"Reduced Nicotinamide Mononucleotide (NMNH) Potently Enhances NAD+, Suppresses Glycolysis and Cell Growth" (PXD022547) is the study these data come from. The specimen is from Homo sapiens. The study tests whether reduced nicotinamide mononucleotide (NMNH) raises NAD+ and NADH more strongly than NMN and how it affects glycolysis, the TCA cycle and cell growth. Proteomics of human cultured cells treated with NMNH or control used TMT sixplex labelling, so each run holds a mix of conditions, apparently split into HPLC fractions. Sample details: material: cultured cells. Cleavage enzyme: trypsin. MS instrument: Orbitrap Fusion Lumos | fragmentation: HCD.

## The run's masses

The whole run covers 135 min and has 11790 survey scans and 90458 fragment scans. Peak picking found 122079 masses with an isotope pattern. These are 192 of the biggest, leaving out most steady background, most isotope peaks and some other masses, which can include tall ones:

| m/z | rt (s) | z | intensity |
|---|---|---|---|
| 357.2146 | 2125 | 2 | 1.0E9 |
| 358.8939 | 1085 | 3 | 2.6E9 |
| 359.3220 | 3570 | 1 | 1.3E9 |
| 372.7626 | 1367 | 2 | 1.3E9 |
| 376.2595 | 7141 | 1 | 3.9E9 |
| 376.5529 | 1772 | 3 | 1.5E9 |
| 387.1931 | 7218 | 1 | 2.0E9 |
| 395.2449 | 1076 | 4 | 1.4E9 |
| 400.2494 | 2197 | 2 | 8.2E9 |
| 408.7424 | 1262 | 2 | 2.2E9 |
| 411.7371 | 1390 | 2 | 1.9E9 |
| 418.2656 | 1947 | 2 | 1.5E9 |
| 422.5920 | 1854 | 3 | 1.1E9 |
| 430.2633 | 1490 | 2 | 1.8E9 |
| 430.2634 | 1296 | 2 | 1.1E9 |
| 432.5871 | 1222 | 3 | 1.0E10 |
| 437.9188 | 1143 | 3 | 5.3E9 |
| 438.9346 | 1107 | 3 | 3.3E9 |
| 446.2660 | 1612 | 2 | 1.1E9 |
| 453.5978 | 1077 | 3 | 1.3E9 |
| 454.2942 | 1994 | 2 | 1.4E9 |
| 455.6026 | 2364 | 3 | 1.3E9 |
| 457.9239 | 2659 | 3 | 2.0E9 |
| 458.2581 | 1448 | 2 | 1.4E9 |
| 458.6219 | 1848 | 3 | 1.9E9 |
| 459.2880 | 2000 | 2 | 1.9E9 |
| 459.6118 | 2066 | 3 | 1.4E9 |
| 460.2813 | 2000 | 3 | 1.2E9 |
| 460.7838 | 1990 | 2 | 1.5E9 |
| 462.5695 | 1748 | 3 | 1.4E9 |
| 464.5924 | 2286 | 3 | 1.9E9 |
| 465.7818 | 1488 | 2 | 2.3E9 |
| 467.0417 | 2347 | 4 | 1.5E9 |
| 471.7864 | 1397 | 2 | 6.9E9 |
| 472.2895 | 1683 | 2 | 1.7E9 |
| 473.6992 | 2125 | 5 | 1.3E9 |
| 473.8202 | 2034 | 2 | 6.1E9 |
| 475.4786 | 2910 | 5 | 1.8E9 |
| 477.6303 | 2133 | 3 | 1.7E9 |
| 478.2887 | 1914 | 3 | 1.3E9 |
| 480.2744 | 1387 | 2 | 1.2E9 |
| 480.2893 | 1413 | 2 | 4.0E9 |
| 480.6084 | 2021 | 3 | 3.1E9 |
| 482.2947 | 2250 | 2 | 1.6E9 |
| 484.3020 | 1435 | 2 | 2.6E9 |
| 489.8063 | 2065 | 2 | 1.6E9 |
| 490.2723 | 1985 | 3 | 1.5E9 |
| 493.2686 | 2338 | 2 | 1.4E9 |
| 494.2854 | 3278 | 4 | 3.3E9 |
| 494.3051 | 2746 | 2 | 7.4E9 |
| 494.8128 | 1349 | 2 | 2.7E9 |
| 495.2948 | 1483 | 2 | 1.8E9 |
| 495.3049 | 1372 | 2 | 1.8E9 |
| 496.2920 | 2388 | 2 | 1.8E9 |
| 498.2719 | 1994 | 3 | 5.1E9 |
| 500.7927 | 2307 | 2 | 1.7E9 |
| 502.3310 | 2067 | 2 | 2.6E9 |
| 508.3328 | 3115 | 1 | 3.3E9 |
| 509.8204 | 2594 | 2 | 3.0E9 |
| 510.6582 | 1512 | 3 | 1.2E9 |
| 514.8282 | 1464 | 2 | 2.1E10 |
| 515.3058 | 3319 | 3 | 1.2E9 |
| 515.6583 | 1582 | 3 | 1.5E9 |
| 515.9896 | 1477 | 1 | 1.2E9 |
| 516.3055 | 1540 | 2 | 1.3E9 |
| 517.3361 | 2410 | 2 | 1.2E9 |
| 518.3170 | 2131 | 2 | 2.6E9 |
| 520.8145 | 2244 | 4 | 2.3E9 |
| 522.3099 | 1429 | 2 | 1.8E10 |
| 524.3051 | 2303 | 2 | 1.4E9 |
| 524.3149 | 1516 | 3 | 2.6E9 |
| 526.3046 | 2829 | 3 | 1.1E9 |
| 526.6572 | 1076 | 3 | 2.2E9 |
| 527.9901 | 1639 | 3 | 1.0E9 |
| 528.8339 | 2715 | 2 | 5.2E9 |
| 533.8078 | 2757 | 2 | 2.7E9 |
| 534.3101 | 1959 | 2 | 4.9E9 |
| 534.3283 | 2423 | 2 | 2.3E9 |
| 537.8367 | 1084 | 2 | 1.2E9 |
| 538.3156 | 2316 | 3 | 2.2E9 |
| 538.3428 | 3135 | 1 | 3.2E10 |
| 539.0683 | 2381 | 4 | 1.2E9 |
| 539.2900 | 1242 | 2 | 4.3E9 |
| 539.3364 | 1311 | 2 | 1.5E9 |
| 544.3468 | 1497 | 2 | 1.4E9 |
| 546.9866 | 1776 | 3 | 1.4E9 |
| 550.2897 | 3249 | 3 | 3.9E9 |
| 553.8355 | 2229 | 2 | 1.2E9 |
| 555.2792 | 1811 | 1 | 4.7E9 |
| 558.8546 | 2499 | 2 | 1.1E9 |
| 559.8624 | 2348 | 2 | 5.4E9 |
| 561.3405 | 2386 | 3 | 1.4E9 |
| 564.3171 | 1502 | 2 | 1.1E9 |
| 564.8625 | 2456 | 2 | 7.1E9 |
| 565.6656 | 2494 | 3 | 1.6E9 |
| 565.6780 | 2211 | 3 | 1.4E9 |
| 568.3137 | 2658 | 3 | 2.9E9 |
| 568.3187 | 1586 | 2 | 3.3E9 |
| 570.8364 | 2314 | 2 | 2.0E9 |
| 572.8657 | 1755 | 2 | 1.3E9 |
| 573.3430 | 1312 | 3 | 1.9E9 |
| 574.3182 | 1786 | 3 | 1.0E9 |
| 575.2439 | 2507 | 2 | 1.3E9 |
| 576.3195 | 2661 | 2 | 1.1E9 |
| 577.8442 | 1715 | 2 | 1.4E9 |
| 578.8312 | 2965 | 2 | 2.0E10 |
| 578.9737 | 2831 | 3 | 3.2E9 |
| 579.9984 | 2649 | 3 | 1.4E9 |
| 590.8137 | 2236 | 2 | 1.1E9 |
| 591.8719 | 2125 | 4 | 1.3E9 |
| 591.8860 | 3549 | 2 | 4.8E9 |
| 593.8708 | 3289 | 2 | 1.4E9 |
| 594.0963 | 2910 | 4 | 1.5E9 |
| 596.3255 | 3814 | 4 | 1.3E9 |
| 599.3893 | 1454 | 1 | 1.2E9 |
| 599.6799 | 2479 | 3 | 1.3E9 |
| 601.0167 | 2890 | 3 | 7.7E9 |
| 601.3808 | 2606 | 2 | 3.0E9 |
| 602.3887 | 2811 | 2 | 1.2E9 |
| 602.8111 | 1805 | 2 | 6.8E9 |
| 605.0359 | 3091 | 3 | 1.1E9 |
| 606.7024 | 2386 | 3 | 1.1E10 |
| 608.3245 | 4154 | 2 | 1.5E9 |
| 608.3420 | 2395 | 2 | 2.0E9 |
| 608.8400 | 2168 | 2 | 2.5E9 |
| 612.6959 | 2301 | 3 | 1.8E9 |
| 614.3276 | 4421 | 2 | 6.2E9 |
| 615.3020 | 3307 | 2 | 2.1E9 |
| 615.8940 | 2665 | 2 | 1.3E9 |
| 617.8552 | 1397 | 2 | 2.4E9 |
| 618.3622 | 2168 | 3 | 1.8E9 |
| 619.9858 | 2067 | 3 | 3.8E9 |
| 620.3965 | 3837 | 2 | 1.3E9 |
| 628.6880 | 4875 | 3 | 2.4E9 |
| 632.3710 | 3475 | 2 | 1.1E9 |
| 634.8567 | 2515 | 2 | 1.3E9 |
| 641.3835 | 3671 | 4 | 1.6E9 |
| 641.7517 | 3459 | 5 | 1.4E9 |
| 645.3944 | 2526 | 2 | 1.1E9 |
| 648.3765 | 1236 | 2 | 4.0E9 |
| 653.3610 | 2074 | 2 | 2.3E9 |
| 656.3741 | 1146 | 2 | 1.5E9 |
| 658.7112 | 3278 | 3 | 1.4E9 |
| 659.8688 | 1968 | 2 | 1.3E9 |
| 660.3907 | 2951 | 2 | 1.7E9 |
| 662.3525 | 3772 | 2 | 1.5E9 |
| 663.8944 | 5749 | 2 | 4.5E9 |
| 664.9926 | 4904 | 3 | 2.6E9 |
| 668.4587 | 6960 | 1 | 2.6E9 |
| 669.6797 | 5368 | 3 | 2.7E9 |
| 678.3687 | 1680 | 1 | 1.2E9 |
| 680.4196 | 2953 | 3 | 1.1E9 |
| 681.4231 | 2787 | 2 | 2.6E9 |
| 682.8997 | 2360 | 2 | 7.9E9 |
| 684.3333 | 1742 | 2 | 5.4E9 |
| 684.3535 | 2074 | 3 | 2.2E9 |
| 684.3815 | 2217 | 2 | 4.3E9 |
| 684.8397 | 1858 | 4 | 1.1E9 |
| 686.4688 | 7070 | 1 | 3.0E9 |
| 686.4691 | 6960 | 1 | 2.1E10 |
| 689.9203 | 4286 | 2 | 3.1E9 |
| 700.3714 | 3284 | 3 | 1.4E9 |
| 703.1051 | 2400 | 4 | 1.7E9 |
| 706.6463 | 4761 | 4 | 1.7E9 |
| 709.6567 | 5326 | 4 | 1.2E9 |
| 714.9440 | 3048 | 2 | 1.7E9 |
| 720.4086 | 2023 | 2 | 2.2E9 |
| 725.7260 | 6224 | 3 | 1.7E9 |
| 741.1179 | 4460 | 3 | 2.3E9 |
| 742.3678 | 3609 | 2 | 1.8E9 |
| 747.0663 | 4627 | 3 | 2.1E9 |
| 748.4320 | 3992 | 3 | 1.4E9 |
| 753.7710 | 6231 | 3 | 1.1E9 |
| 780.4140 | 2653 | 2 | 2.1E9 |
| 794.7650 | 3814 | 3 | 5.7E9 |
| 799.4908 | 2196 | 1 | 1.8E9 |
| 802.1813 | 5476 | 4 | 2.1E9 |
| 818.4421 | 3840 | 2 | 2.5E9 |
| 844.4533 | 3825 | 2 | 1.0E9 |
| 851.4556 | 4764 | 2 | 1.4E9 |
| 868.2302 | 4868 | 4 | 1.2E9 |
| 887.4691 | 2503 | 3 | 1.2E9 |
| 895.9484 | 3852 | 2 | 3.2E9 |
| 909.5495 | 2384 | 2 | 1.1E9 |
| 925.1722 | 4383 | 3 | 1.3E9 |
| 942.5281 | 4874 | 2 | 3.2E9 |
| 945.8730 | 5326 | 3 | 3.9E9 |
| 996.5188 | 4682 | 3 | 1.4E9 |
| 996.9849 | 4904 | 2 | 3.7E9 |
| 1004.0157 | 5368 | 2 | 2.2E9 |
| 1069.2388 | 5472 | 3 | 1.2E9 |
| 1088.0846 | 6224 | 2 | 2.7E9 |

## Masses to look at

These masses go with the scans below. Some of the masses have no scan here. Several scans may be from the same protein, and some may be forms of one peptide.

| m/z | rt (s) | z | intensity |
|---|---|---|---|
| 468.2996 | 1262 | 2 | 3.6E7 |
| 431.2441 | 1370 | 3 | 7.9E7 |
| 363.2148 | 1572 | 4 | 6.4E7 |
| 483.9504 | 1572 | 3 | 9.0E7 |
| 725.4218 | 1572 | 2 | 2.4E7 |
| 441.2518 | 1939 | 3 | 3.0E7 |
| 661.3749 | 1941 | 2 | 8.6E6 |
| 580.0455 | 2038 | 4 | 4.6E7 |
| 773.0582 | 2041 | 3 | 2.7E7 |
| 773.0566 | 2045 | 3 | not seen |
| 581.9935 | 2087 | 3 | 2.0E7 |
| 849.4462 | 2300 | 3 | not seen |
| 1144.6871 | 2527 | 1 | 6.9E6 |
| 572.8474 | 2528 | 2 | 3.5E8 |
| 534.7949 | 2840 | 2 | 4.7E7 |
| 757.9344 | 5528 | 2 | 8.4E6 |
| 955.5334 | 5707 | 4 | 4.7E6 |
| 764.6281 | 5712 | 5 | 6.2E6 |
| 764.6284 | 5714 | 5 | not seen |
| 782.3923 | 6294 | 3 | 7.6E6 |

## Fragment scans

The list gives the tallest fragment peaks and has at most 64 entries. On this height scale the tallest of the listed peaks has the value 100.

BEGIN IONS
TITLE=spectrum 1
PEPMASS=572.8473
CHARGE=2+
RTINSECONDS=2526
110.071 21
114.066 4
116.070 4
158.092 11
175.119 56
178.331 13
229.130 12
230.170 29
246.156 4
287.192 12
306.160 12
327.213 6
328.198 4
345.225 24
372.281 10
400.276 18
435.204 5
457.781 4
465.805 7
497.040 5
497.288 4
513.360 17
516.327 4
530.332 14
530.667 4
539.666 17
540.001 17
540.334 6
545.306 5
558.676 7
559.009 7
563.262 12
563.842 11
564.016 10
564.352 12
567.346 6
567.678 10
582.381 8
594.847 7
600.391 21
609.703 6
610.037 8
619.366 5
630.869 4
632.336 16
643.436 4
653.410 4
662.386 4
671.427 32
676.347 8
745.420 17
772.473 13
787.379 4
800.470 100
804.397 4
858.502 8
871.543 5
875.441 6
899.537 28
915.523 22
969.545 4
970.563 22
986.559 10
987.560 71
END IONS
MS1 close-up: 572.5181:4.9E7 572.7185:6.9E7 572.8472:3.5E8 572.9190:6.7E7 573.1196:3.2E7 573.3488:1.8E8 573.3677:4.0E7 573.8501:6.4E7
Possible identities:
* [TMT6plex]-GLLSAEVAR [near certain]
Source protein: Plectin (PLEC, Q15149)
Assignments:
158.092  y1-NH3
175.119  y1
229.130  y2-NH3
230.170  cleaved tag
246.156  y2
287.192  b1
327.213  y3-H2O
328.198  y3-NH3
345.225  y3
372.281  a2
400.276  b2
513.360  b3
545.306  y5
563.842  p-H2O 2+
582.381  b4-H2O
600.391  b4
632.336  y6
643.436  a5
653.410  b5-H2O
671.427  b5
745.420  y7
772.473  a6
800.470  b6
858.502  y8
871.543  a7
899.537  b7

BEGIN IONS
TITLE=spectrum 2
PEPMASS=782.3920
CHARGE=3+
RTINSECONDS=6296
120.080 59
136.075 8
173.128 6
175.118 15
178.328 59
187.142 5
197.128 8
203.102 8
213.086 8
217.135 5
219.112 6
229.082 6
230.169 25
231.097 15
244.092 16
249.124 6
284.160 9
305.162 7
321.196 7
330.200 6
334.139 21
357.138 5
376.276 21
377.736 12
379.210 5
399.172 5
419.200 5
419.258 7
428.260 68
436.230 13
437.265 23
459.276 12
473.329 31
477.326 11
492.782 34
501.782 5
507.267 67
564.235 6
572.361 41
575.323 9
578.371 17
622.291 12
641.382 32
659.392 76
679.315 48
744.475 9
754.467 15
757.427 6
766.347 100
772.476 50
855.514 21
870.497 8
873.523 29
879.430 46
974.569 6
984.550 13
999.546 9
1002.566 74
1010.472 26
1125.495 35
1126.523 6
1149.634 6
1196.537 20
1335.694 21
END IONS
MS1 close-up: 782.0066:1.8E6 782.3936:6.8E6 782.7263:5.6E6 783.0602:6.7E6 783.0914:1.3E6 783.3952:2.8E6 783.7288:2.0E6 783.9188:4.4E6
Possible identities:
* [TMT6plex]-AGTLSITEFADMLSGN[Deamidated]AGGFR [near certain]
Source protein: Plectin (PLEC, Q15149)
Assignments:
120.080  immonium F
175.118  y1
203.102  TE-CO internal
213.086  TE-H2O internal
219.112  FA internal
230.169  cleaved tag
231.097  TE internal
244.092  GN[Deamidated]A internal
305.162  y2-NH3
334.139  FAD internal
379.210  y3
419.200  y4-NH3
436.230  y4
459.276  b3
507.267  y5
572.361  b4
622.291  y6
641.382  b5-H2O
659.392  b5
679.315  y7
754.467  b6-H2O
766.347  y8
772.476  b6
855.514  b7-H2O
873.523  b7
879.430  y9
974.569  a8
984.550  b8-H2O
1002.566  b8
1010.472  y10
1125.495  y11
1149.634  b9
1196.537  y12
1335.694  b11

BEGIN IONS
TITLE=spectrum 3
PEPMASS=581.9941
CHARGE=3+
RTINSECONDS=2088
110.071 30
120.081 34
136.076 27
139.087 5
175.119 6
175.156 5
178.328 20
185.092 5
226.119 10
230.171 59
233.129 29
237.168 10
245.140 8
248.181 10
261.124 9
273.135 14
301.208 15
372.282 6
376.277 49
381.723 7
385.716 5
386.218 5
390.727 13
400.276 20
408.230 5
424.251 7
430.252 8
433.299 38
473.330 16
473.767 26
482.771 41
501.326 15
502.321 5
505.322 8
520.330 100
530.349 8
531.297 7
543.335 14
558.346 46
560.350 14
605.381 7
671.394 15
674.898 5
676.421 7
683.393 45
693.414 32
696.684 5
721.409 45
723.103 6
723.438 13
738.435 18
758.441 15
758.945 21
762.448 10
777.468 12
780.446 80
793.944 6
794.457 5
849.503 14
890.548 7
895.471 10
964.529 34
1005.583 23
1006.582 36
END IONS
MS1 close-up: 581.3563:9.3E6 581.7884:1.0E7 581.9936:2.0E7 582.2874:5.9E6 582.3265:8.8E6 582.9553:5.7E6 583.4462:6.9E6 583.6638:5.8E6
Possible identities:
* AVTGYK[TMT6plex]DPYSGK[TMT6plex] [near certain]
Source protein: Plectin (PLEC, Q15149)
Assignments:
136.076  immonium Y
230.171  cleaved tag
233.129  PY-CO internal
261.124  PY internal
376.277  y1
381.723  y5-H2O 2+
390.727  y5 2+
433.299  y2
473.767  b7-H2O 2+
482.771  b7 2+
502.321  y3-H2O
520.330  y3
531.297  b8 2+
683.393  y4
780.446  y5
849.503  b6
895.471  y6
964.529  b7

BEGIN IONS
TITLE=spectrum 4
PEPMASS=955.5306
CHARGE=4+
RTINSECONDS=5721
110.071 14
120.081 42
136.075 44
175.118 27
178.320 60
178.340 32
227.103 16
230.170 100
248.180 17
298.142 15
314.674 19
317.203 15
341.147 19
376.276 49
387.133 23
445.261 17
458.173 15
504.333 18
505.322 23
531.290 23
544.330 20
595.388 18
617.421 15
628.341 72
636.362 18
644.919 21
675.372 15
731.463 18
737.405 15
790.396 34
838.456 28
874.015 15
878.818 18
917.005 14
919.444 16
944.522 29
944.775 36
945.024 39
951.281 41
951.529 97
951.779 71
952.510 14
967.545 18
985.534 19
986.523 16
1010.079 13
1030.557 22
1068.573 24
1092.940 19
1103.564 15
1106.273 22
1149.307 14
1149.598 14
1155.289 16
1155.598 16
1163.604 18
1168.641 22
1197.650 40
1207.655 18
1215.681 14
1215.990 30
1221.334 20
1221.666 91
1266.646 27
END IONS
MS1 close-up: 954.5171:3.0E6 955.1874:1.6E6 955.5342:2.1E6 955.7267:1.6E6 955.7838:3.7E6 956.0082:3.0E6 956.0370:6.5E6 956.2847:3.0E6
Possible identities:
* [TMT6plex]-SQVMDEATALQLREGLTSIEEVTK[TMT6plex]NLQK[TMT6plex] [near certain]
Source protein: Plectin (PLEC, Q15149)
Assignments:
230.170  cleaved tag
317.203  b1
376.276  y1
445.261  b2
504.333  y2
544.330  b3
595.388  y6 2+
617.421  y3
644.919  y7 2+
675.372  b4
731.463  y4
790.396  b5
874.015  y11 2+
919.444  b6
951.281  p-NH3 4+
951.529  p-NH3 4+ iso1
951.779  p-NH3 4+ iso2
986.523  b16 2+

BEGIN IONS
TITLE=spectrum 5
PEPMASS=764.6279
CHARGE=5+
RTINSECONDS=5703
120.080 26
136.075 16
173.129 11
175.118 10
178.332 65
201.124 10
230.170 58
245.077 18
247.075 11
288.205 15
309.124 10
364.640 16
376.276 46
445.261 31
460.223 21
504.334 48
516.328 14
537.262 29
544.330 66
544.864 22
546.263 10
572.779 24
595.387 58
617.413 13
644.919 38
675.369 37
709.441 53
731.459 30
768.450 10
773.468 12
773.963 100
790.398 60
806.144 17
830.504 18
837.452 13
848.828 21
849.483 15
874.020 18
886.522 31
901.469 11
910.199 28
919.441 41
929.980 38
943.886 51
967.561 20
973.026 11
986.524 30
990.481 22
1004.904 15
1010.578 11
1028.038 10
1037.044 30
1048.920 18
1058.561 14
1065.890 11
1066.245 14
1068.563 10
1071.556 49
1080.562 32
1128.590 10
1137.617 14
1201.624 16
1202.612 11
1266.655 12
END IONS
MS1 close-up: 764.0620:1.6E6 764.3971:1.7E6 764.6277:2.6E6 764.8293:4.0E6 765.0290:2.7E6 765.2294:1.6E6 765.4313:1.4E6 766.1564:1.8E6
The same neutral mass as scan 4, in a different charge state and at about the same time. The peaks in common include that scan's b16 2+, y1, y2, y3, y4, y6 2+, y7 2+ and y11 2+.
Possible identities:
* [TMT6plex]-SQVMDEATALQLREGLTSIEEVTK[TMT6plex]NLQK[TMT6plex] [near certain]
Source protein: Plectin (PLEC, Q15149)
Assignments:
173.129  SI-CO internal
201.124  SI internal
230.170  cleaved tag
245.077  DE internal
247.075  MD internal
376.276  y1
445.261  b2
504.334  y2
516.328  a3
544.330  b3
544.864  y5 2+
595.387  y6 2+
617.413  y3
644.919  y7 2+
675.369  b4
709.441  y8 2+
731.459  y4
768.450  y16 3+
773.963  y9 2+
790.398  b5
806.144  y17 3+
830.504  y10 2+
848.828  y18 3+
874.020  y11 2+
886.522  y19 3+
901.469  b14 2+
910.199  y20 3+
919.441  b6
929.980  b15 2+
943.886  y21 3+
967.561  y22 3+
986.524  b16 2+
990.481  b7
1010.578  y23 3+
1028.038  b17-H2O 2+
1037.044  b17 2+
1048.920  y24 3+
1071.556  b18-H2O 2+
1080.562  b18 2+
1128.590  b19-NH3 2+
1201.624  b20 2+

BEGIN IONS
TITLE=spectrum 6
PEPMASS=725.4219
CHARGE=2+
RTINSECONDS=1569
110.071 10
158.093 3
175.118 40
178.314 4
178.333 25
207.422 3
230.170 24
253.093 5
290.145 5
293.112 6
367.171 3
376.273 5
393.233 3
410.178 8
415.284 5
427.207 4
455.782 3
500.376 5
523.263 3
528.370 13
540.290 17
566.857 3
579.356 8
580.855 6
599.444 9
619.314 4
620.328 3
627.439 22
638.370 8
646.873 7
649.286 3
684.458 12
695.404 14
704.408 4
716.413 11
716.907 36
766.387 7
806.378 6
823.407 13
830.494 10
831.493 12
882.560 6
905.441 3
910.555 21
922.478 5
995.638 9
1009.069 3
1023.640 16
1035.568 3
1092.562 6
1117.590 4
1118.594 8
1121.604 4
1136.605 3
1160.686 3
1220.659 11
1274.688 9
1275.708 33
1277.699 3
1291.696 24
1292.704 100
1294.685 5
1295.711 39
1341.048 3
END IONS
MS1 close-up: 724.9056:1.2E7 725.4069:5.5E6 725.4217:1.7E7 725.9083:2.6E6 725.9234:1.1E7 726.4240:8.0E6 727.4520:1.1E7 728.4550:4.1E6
Possible identities:
* [TMT6plex]-KGLVGPELHDR [near certain]
Source protein: Plectin (PLEC, Q15149)
Assignments:
110.071  immonium H
158.093  y1-NH3
175.118  y1
230.170  cleaved tag
253.093  HD internal
290.145  y2
410.178  y3-NH3
415.284  b2
427.207  y3
455.782  b7 2+
500.376  a3
523.263  y4-NH3
528.370  b3
540.290  y4
580.855  b9 2+
599.444  a4
627.439  b4
638.370  b10 2+
684.458  b5
716.413  p-H2O 2+
716.907  p-NH3 2+
766.387  y6
806.378  y7-NH3
823.407  y7
882.560  a7
905.441  y8-NH3
910.555  b7
922.478  y8
1023.640  b8
1035.568  y9
1092.562  y10
1160.686  b9
1275.708  b10

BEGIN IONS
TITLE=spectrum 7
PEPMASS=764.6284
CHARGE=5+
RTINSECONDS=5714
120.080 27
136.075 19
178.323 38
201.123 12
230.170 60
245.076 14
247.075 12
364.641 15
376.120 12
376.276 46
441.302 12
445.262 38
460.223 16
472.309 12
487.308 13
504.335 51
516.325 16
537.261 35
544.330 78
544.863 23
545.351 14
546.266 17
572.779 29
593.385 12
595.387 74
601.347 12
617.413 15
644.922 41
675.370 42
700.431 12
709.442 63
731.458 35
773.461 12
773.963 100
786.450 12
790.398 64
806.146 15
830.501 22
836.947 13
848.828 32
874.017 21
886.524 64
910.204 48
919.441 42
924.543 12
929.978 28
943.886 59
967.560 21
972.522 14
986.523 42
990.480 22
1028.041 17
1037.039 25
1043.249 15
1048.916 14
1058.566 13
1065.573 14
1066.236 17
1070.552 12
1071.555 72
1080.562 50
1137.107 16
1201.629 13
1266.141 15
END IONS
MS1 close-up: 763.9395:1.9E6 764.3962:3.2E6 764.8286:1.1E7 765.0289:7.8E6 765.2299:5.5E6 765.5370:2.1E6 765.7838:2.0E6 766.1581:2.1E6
The same precursor as scan 5 and at about the same time. Recurring here: scan 5's y11 2+, y17 3+, y18 3+, y19 3+, y20 3+, y21 3+, y22 3+ and y24 3+.
Possible identities:
* [TMT6plex]-SQVMDEATALQLREGLTSIEEVTK[TMT6plex]NLQK[TMT6plex] [near certain]
Source protein: Plectin (PLEC, Q15149)
Assignments:
201.123  SI internal
230.170  cleaved tag
245.076  DE internal
247.075  MD internal
376.120  MDE internal
376.276  y1
445.262  b2
472.309  K[TMT6plex]N internal
487.308  y2-NH3
504.335  y2
544.330  b3
544.863  y5 2+
595.387  y6 2+
617.413  y3
644.922  y7 2+
675.370  b4
700.431  y8-H2O 2+
709.442  y8 2+
731.458  y4
773.963  y9 2+
790.398  b5
806.146  y17 3+
830.501  y10 2+
836.947  b13 2+
848.828  y18 3+
874.017  y11 2+
886.524  y19 3+
910.204  y20 3+
919.441  b6
924.543  y12 2+
929.978  b15 2+
943.886  y21 3+
967.560  y22 3+
986.523  b16 2+
990.480  b7
1028.041  b17-H2O 2+
1037.039  b17 2+
1048.916  y24 3+
1071.555  b18-H2O 2+
1080.562  b18 2+
1137.107  b19 2+
1201.629  b20 2+
1266.141  b21 2+

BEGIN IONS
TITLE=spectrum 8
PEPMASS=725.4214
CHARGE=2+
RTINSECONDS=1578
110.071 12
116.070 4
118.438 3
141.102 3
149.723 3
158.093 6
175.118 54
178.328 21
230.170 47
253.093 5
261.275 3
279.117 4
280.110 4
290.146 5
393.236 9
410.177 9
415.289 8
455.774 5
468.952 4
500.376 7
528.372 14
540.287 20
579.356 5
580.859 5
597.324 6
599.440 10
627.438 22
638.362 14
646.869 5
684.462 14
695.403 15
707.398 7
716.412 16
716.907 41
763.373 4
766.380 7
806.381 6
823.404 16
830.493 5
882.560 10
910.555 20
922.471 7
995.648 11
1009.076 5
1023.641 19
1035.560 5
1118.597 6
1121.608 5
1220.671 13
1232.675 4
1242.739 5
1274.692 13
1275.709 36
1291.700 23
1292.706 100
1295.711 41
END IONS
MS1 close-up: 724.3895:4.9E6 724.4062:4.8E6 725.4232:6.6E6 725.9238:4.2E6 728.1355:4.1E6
Same precursor as scan 6 and at about the same time. Recurring here: scan 6's b10 2+, y1, y2, y4, y6, y7, y8 and y9.
Possible identities:
* [TMT6plex]-KGLVGPELHDR [very likely]
Source protein: Plectin (PLEC, Q15149)
Assignments:
110.071  immonium H
158.093  y1-NH3
175.118  y1
230.170  cleaved tag
253.093  HD internal
290.146  y2
410.177  y3-NH3
415.289  b2
455.774  b7 2+
500.376  a3
528.372  b3
540.287  y4
580.859  b9 2+
599.440  a4
627.438  b4
638.362  b10 2+
684.462  b5
716.412  p-H2O 2+
716.907  p-NH3 2+
766.380  y6
806.381  y7-NH3
823.404  y7
882.560  a7
910.555  b7
922.471  y8
995.648  a8
1023.641  b8
1035.560  y9
1275.709  b10

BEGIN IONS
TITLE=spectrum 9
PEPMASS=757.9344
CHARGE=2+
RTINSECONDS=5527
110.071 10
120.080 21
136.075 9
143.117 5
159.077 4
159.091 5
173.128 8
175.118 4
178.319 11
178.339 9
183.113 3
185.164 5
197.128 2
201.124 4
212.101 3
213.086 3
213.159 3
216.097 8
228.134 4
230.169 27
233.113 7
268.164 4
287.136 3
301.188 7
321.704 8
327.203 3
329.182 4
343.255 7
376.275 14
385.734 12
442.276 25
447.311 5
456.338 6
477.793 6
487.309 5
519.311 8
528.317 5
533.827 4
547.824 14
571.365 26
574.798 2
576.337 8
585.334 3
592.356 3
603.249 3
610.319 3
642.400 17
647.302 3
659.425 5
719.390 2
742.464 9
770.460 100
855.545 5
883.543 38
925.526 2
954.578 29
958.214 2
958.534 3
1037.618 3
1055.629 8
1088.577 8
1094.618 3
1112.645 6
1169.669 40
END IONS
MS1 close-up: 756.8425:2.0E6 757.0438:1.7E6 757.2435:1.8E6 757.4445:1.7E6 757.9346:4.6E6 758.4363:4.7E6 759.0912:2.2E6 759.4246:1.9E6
Possible identities:
* [TMT6plex]-LLDAQLATGGIVD [near certain]
Source protein: Plectin (PLEC, Q15149)
Assignments:
159.077  TG internal
185.164  IV-CO internal
213.159  IV internal
216.097  TGG internal
228.134  GGI internal
230.169  cleaved tag
233.113  y2
287.136  ATGG internal
327.203  GGIV internal
329.182  TGGI internal
343.255  b1
456.338  b2
571.365  b3
642.400  b4
742.464  a5
770.460  b5
855.545  a6
883.543  b6
954.578  b7
1037.618  b8-H2O
1055.629  b8
1112.645  b9
1169.669  b10

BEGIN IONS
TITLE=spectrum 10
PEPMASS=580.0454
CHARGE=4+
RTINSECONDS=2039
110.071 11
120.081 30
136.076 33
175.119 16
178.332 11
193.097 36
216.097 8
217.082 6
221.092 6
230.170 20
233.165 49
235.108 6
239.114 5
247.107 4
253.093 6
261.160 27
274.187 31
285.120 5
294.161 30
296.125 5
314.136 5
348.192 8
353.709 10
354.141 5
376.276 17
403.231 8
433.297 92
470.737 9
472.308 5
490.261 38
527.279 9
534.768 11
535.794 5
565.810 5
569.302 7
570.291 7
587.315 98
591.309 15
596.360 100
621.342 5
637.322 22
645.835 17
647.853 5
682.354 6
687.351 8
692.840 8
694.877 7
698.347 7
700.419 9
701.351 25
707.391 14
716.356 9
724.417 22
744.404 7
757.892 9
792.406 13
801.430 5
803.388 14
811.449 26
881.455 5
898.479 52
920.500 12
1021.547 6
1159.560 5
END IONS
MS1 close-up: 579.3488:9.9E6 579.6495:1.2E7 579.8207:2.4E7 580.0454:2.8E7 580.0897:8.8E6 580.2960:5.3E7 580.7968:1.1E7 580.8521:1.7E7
Possible identities:
* GYLNK[TMT6plex]DTHDQLSEPSEVR [near certain]
Source protein: Plectin (PLEC, Q15149)
Assignments:
110.071  immonium H
136.076  immonium Y
175.119  y1
193.097  a2
217.082  DT internal
221.092  b2
230.170  cleaved tag
239.114  TH internal
253.093  HD internal
274.187  y2
294.161  y5 2+
296.125  SEP-H2O internal
314.136  SEP internal
354.141  DTH internal
403.231  y3
472.308  NK[TMT6plex] internal
490.261  y4
569.302  y5-H2O
570.291  y5-NH3
587.315  y5
637.322  b9 2+
692.840  b10-NH3 2+
698.347  y6-H2O
700.419  LNK[TMT6plex]D internal
701.351  b10 2+
716.356  y6
757.892  b11 2+
792.406  b12-H2O 2+
803.388  y7
920.500  b6
1021.547  b7
1159.560  y10

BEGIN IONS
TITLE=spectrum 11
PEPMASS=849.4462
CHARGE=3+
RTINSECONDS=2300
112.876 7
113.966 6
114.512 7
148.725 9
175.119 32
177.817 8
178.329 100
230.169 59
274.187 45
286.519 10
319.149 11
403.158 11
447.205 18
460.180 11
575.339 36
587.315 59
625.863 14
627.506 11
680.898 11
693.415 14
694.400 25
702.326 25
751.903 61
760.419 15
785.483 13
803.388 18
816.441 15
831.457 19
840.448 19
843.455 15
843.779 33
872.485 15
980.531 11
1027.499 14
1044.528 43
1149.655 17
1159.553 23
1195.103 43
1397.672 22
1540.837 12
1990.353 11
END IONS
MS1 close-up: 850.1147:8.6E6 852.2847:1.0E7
Compared with scan 10, this peptide measures about 229.16 Da heavier. The peaks in common include scan 10's y1, y2, y5, y7 and y10. Moved by the same mass, divided by the ion's charge: scan 10's b6 to 1149.655, b9 2+ to 751.903, b11 2+ to 872.485.
Possible identities:
* [TMT6plex]-GYLNK[TMT6plex]DTHDQLSEPSEVR [very likely]
Source protein: Plectin (PLEC, Q15149)
Assignments:
175.119  y1
230.169  cleaved tag
274.187  y2
575.339  b6 2+
587.315  y5
625.863  b7 2+
694.400  b8 2+
751.903  b9 2+
803.388  y7
843.455  p-H2O 3+
843.779  p-NH3 3+
872.485  b11 2+
980.531  b13 2+
1027.499  y9-NH3
1044.528  y9
1149.655  b6
1159.553  y10
1397.672  y12

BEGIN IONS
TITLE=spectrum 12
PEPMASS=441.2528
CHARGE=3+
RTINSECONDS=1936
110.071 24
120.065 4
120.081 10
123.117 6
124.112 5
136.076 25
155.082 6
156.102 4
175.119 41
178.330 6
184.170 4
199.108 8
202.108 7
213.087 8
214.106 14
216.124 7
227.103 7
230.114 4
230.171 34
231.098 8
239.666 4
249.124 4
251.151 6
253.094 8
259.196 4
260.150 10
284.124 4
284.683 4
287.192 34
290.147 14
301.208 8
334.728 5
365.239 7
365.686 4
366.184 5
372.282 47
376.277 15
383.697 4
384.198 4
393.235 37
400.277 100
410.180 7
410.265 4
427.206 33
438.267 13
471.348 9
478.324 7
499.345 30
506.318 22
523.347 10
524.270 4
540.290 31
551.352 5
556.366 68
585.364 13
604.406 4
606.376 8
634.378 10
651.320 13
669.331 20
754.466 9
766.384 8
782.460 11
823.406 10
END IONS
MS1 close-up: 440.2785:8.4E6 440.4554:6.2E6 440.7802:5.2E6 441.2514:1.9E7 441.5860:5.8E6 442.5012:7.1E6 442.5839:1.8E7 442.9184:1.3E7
Against scan 8, this peptide measures about 128.09 Da lighter. Shared peaks include that scan's y1, y2, y4, y6 and y7. Moved by the same mass: scan 8's b2 to 287.192 (b1 here), b3 to 400.277 (b2 here), b4 to 499.345 (b3 here), b5 to 556.366 (b4 here), b7 to 782.460 (b6 here).
Possible identities:
* [TMT6plex]-GLVGPELHDR [near certain]
Source protein: Plectin (PLEC, Q15149)
Assignments:
110.071  immonium H
155.082  GP internal
175.119  y1
199.108  PE-CO internal
214.106  y3 2+
227.103  PE internal
230.171  cleaved tag
251.151  LH internal
253.094  HD internal
259.196  a1
284.124  GPE internal
287.192  b1
290.147  y2
372.282  a2
383.697  y6 2+
400.277  b2
410.180  y3-NH3
427.206  y3
471.348  a3
499.345  b3
540.290  y4
556.366  b4
651.320  y5-H2O
669.331  y5
754.466  a6
766.384  y6
782.460  b6
823.406  y7

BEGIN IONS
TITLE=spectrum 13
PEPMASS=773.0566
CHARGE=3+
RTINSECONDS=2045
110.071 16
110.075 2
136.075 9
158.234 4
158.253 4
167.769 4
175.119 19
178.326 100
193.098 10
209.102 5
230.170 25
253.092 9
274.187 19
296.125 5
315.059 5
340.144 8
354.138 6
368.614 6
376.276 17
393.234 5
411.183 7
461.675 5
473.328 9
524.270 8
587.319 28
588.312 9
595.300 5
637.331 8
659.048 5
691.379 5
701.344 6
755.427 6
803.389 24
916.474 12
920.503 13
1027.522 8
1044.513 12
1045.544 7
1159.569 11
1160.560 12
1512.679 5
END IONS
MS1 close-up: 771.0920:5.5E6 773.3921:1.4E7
Same neutral mass as scan 10, at another charge and at about the same time. The peaks in common include that scan's b6, b9 2+, b10 2+, y1, y2, y5, y7 and y10.
Possible identities:
* GYLNK[TMT6plex]DTHDQLSEPSEVR [near certain]
Source protein: Plectin (PLEC, Q15149)
Assignments:
110.071  immonium H
136.075  immonium Y
175.119  y1
193.098  a2
230.170  cleaved tag
253.092  HD internal
274.187  y2
354.138  DTH internal
587.319  y5
637.331  b9 2+
701.344  b10 2+
803.389  y7
916.474  y8
920.503  b6
1027.522  y9-NH3
1044.513  y9
1159.569  y10
1512.679  y13

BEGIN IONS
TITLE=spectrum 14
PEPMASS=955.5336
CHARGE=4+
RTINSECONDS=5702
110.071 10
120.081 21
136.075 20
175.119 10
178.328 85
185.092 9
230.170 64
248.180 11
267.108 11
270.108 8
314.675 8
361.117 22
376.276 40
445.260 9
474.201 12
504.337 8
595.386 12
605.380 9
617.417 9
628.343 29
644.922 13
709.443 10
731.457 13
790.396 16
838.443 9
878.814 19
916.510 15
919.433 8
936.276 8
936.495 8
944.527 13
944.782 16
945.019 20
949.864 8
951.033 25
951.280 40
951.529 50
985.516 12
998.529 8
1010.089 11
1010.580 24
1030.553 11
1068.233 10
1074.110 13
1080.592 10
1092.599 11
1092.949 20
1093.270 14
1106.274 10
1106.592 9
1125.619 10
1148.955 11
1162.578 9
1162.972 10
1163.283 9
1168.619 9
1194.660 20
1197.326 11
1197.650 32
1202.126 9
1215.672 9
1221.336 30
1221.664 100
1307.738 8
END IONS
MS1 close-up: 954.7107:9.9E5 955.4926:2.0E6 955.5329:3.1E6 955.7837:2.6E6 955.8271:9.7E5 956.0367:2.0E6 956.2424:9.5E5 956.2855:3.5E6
The same neutral mass as scan 7, at another charge and at about the same time. The peaks in common include scan 7's b6, y1, y2, y3, y4, y6 2+, y7 2+ and y8 2+.
Possible identities:
* [TMT6plex]-SQVMDEATALQLREGLTSIEEVTK[TMT6plex]NLQK[TMT6plex] [very likely]
Source protein: Plectin (PLEC, Q15149)
Assignments:
230.170  cleaved tag
376.276  y1
445.260  b2
474.201  QVMD internal
504.337  y2
595.386  y6 2+
617.417  y3
644.922  y7 2+
709.443  y8 2+
731.457  y4
790.396  b5
919.433  b6
951.033  p-H2O 4+
951.280  p-NH3 4+
951.529  p-NH3 4+ iso1
1010.580  y23 3+
1068.233  b25 3+
1074.110  y15 2+
1092.599  y25 3+
1125.619  y26 3+
1162.578  b9

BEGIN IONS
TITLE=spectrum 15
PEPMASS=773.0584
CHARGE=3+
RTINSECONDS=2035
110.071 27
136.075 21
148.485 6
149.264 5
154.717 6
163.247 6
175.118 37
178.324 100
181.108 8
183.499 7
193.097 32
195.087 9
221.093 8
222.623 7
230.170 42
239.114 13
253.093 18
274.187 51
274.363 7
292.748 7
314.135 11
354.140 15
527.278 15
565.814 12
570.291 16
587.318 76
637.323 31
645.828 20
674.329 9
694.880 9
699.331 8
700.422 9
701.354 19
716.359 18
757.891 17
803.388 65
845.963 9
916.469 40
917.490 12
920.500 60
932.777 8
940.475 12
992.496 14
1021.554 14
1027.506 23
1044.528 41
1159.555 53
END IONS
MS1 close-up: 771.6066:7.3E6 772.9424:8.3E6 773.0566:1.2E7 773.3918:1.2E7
The same neutral mass as scan 10, at another charge and at about the same time. The peaks in common include that scan's b10 2+, b11 2+, y1, y2, y5, y6, y7 and y10.
Possible identities:
* GYLNK[TMT6plex]DTHDQLSEPSEVR [near certain]
Source protein: Plectin (PLEC, Q15149)
Assignments:
110.071  immonium H
136.075  immonium Y
175.118  y1
193.097  a2
221.093  b2
230.170  cleaved tag
239.114  TH internal
253.093  HD internal
274.187  y2
314.135  SEP internal
354.140  DTH internal
570.291  y5-NH3
587.318  y5
637.323  b9 2+
699.331  y12 2+
700.422  LNK[TMT6plex]D internal
701.354  b10 2+
716.359  y6
757.891  b11 2+
803.388  y7
916.469  y8
920.500  b6
992.496  y15 2+
1021.554  b7
1027.506  y9-NH3
1044.528  y9
1159.555  y10

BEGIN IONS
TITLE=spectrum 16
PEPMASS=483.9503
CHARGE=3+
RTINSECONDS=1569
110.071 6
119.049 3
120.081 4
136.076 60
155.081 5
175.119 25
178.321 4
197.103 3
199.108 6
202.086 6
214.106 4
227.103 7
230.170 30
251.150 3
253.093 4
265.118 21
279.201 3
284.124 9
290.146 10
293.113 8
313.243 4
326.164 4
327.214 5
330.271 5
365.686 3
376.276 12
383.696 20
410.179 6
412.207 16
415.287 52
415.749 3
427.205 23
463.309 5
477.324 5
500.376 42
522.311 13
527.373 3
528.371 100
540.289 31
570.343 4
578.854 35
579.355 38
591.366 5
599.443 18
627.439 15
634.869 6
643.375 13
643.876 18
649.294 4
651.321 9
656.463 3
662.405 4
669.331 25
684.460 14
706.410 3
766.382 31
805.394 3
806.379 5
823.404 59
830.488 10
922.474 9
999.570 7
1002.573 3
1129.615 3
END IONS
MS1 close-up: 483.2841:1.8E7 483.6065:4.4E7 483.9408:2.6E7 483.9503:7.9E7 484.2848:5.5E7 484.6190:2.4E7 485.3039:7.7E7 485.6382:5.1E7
The same neutral mass as scan 6, at another charge and at about the same time. A modification may sit on another residue here, which would move the fragments between the two sites. Recurring here: scan 6's b5, y1, y2, y3, y4, y6, y7 and y8.
Possible identities:
* K[TMT6plex]GLVGPELHDR [near certain]
Source protein: Plectin (PLEC, Q15149)
Assignments:
110.071  immonium H
155.081  GP internal
175.119  y1
199.108  PE-CO internal
214.106  y3 2+
227.103  PE internal
230.170  cleaved tag
251.150  LH internal
253.093  HD internal
284.124  GPE internal
290.146  y2
326.164  y5-H2O 2+
330.271  a1
383.696  y6 2+
410.179  y3-NH3
412.207  y7 2+
415.287  b2
427.205  y3
500.376  a3
528.371  b3
540.289  y4
599.443  a4
627.439  b4
651.321  y5-H2O
656.463  a5
669.331  y5
684.460  b5
766.382  y6
805.394  y7-H2O
806.379  y7-NH3
823.404  y7
922.474  y8

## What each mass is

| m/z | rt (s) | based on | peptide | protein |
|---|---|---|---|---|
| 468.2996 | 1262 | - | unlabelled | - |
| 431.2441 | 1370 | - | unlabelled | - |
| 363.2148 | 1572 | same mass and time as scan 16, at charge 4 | K[TMT6plex]GLVGPELHDR | PLEC |
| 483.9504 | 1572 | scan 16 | K[TMT6plex]GLVGPELHDR | PLEC |
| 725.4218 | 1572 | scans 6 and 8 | [TMT6plex]-KGLVGPELHDR | PLEC |
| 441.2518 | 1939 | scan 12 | [TMT6plex]-GLVGPELHDR | PLEC |
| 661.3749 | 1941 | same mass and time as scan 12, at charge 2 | [TMT6plex]-GLVGPELHDR | PLEC |
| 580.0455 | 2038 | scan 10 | GYLNK[TMT6plex]DTHDQLSEPSEVR | PLEC |
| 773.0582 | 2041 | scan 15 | GYLNK[TMT6plex]DTHDQLSEPSEVR | PLEC |
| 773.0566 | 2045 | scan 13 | GYLNK[TMT6plex]DTHDQLSEPSEVR | PLEC |
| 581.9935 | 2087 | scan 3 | AVTGYK[TMT6plex]DPYSGK[TMT6plex] | PLEC |
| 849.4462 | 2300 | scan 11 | [TMT6plex]-GYLNK[TMT6plex]DTHDQLSEPSEVR | PLEC |
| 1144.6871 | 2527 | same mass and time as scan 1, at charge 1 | [TMT6plex]-GLLSAEVAR | PLEC |
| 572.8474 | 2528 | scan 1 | [TMT6plex]-GLLSAEVAR | PLEC |
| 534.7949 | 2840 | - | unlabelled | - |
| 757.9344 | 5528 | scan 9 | [TMT6plex]-LLDAQLATGGIVD | PLEC |
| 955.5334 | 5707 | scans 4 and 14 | [TMT6plex]-SQVMDEATALQLREGLTSIEEVTK[TMT6plex]NLQK[TMT6plex] | PLEC |
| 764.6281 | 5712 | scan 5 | [TMT6plex]-SQVMDEATALQLREGLTSIEEVTK[TMT6plex]NLQK[TMT6plex] | PLEC |
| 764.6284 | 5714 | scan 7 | [TMT6plex]-SQVMDEATALQLREGLTSIEEVTK[TMT6plex]NLQK[TMT6plex] | PLEC |
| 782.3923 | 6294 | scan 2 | [TMT6plex]-AGTLSITEFADMLSGN[Deamidated]AGGFR | PLEC |

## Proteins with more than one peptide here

- Scans 1, 2, 3, 4, 5, 6, 7, 8, 9, 10, 11, 12, 13, 14, 15 and 16: 8 peptides of Plectin (PLEC, Q15149). These scans cover residues 3850-3858, 3887-3897, 3936-3948, 3964-3981, 4037-4064, 4147-4158 and 4361-4381 of its 4684 residues.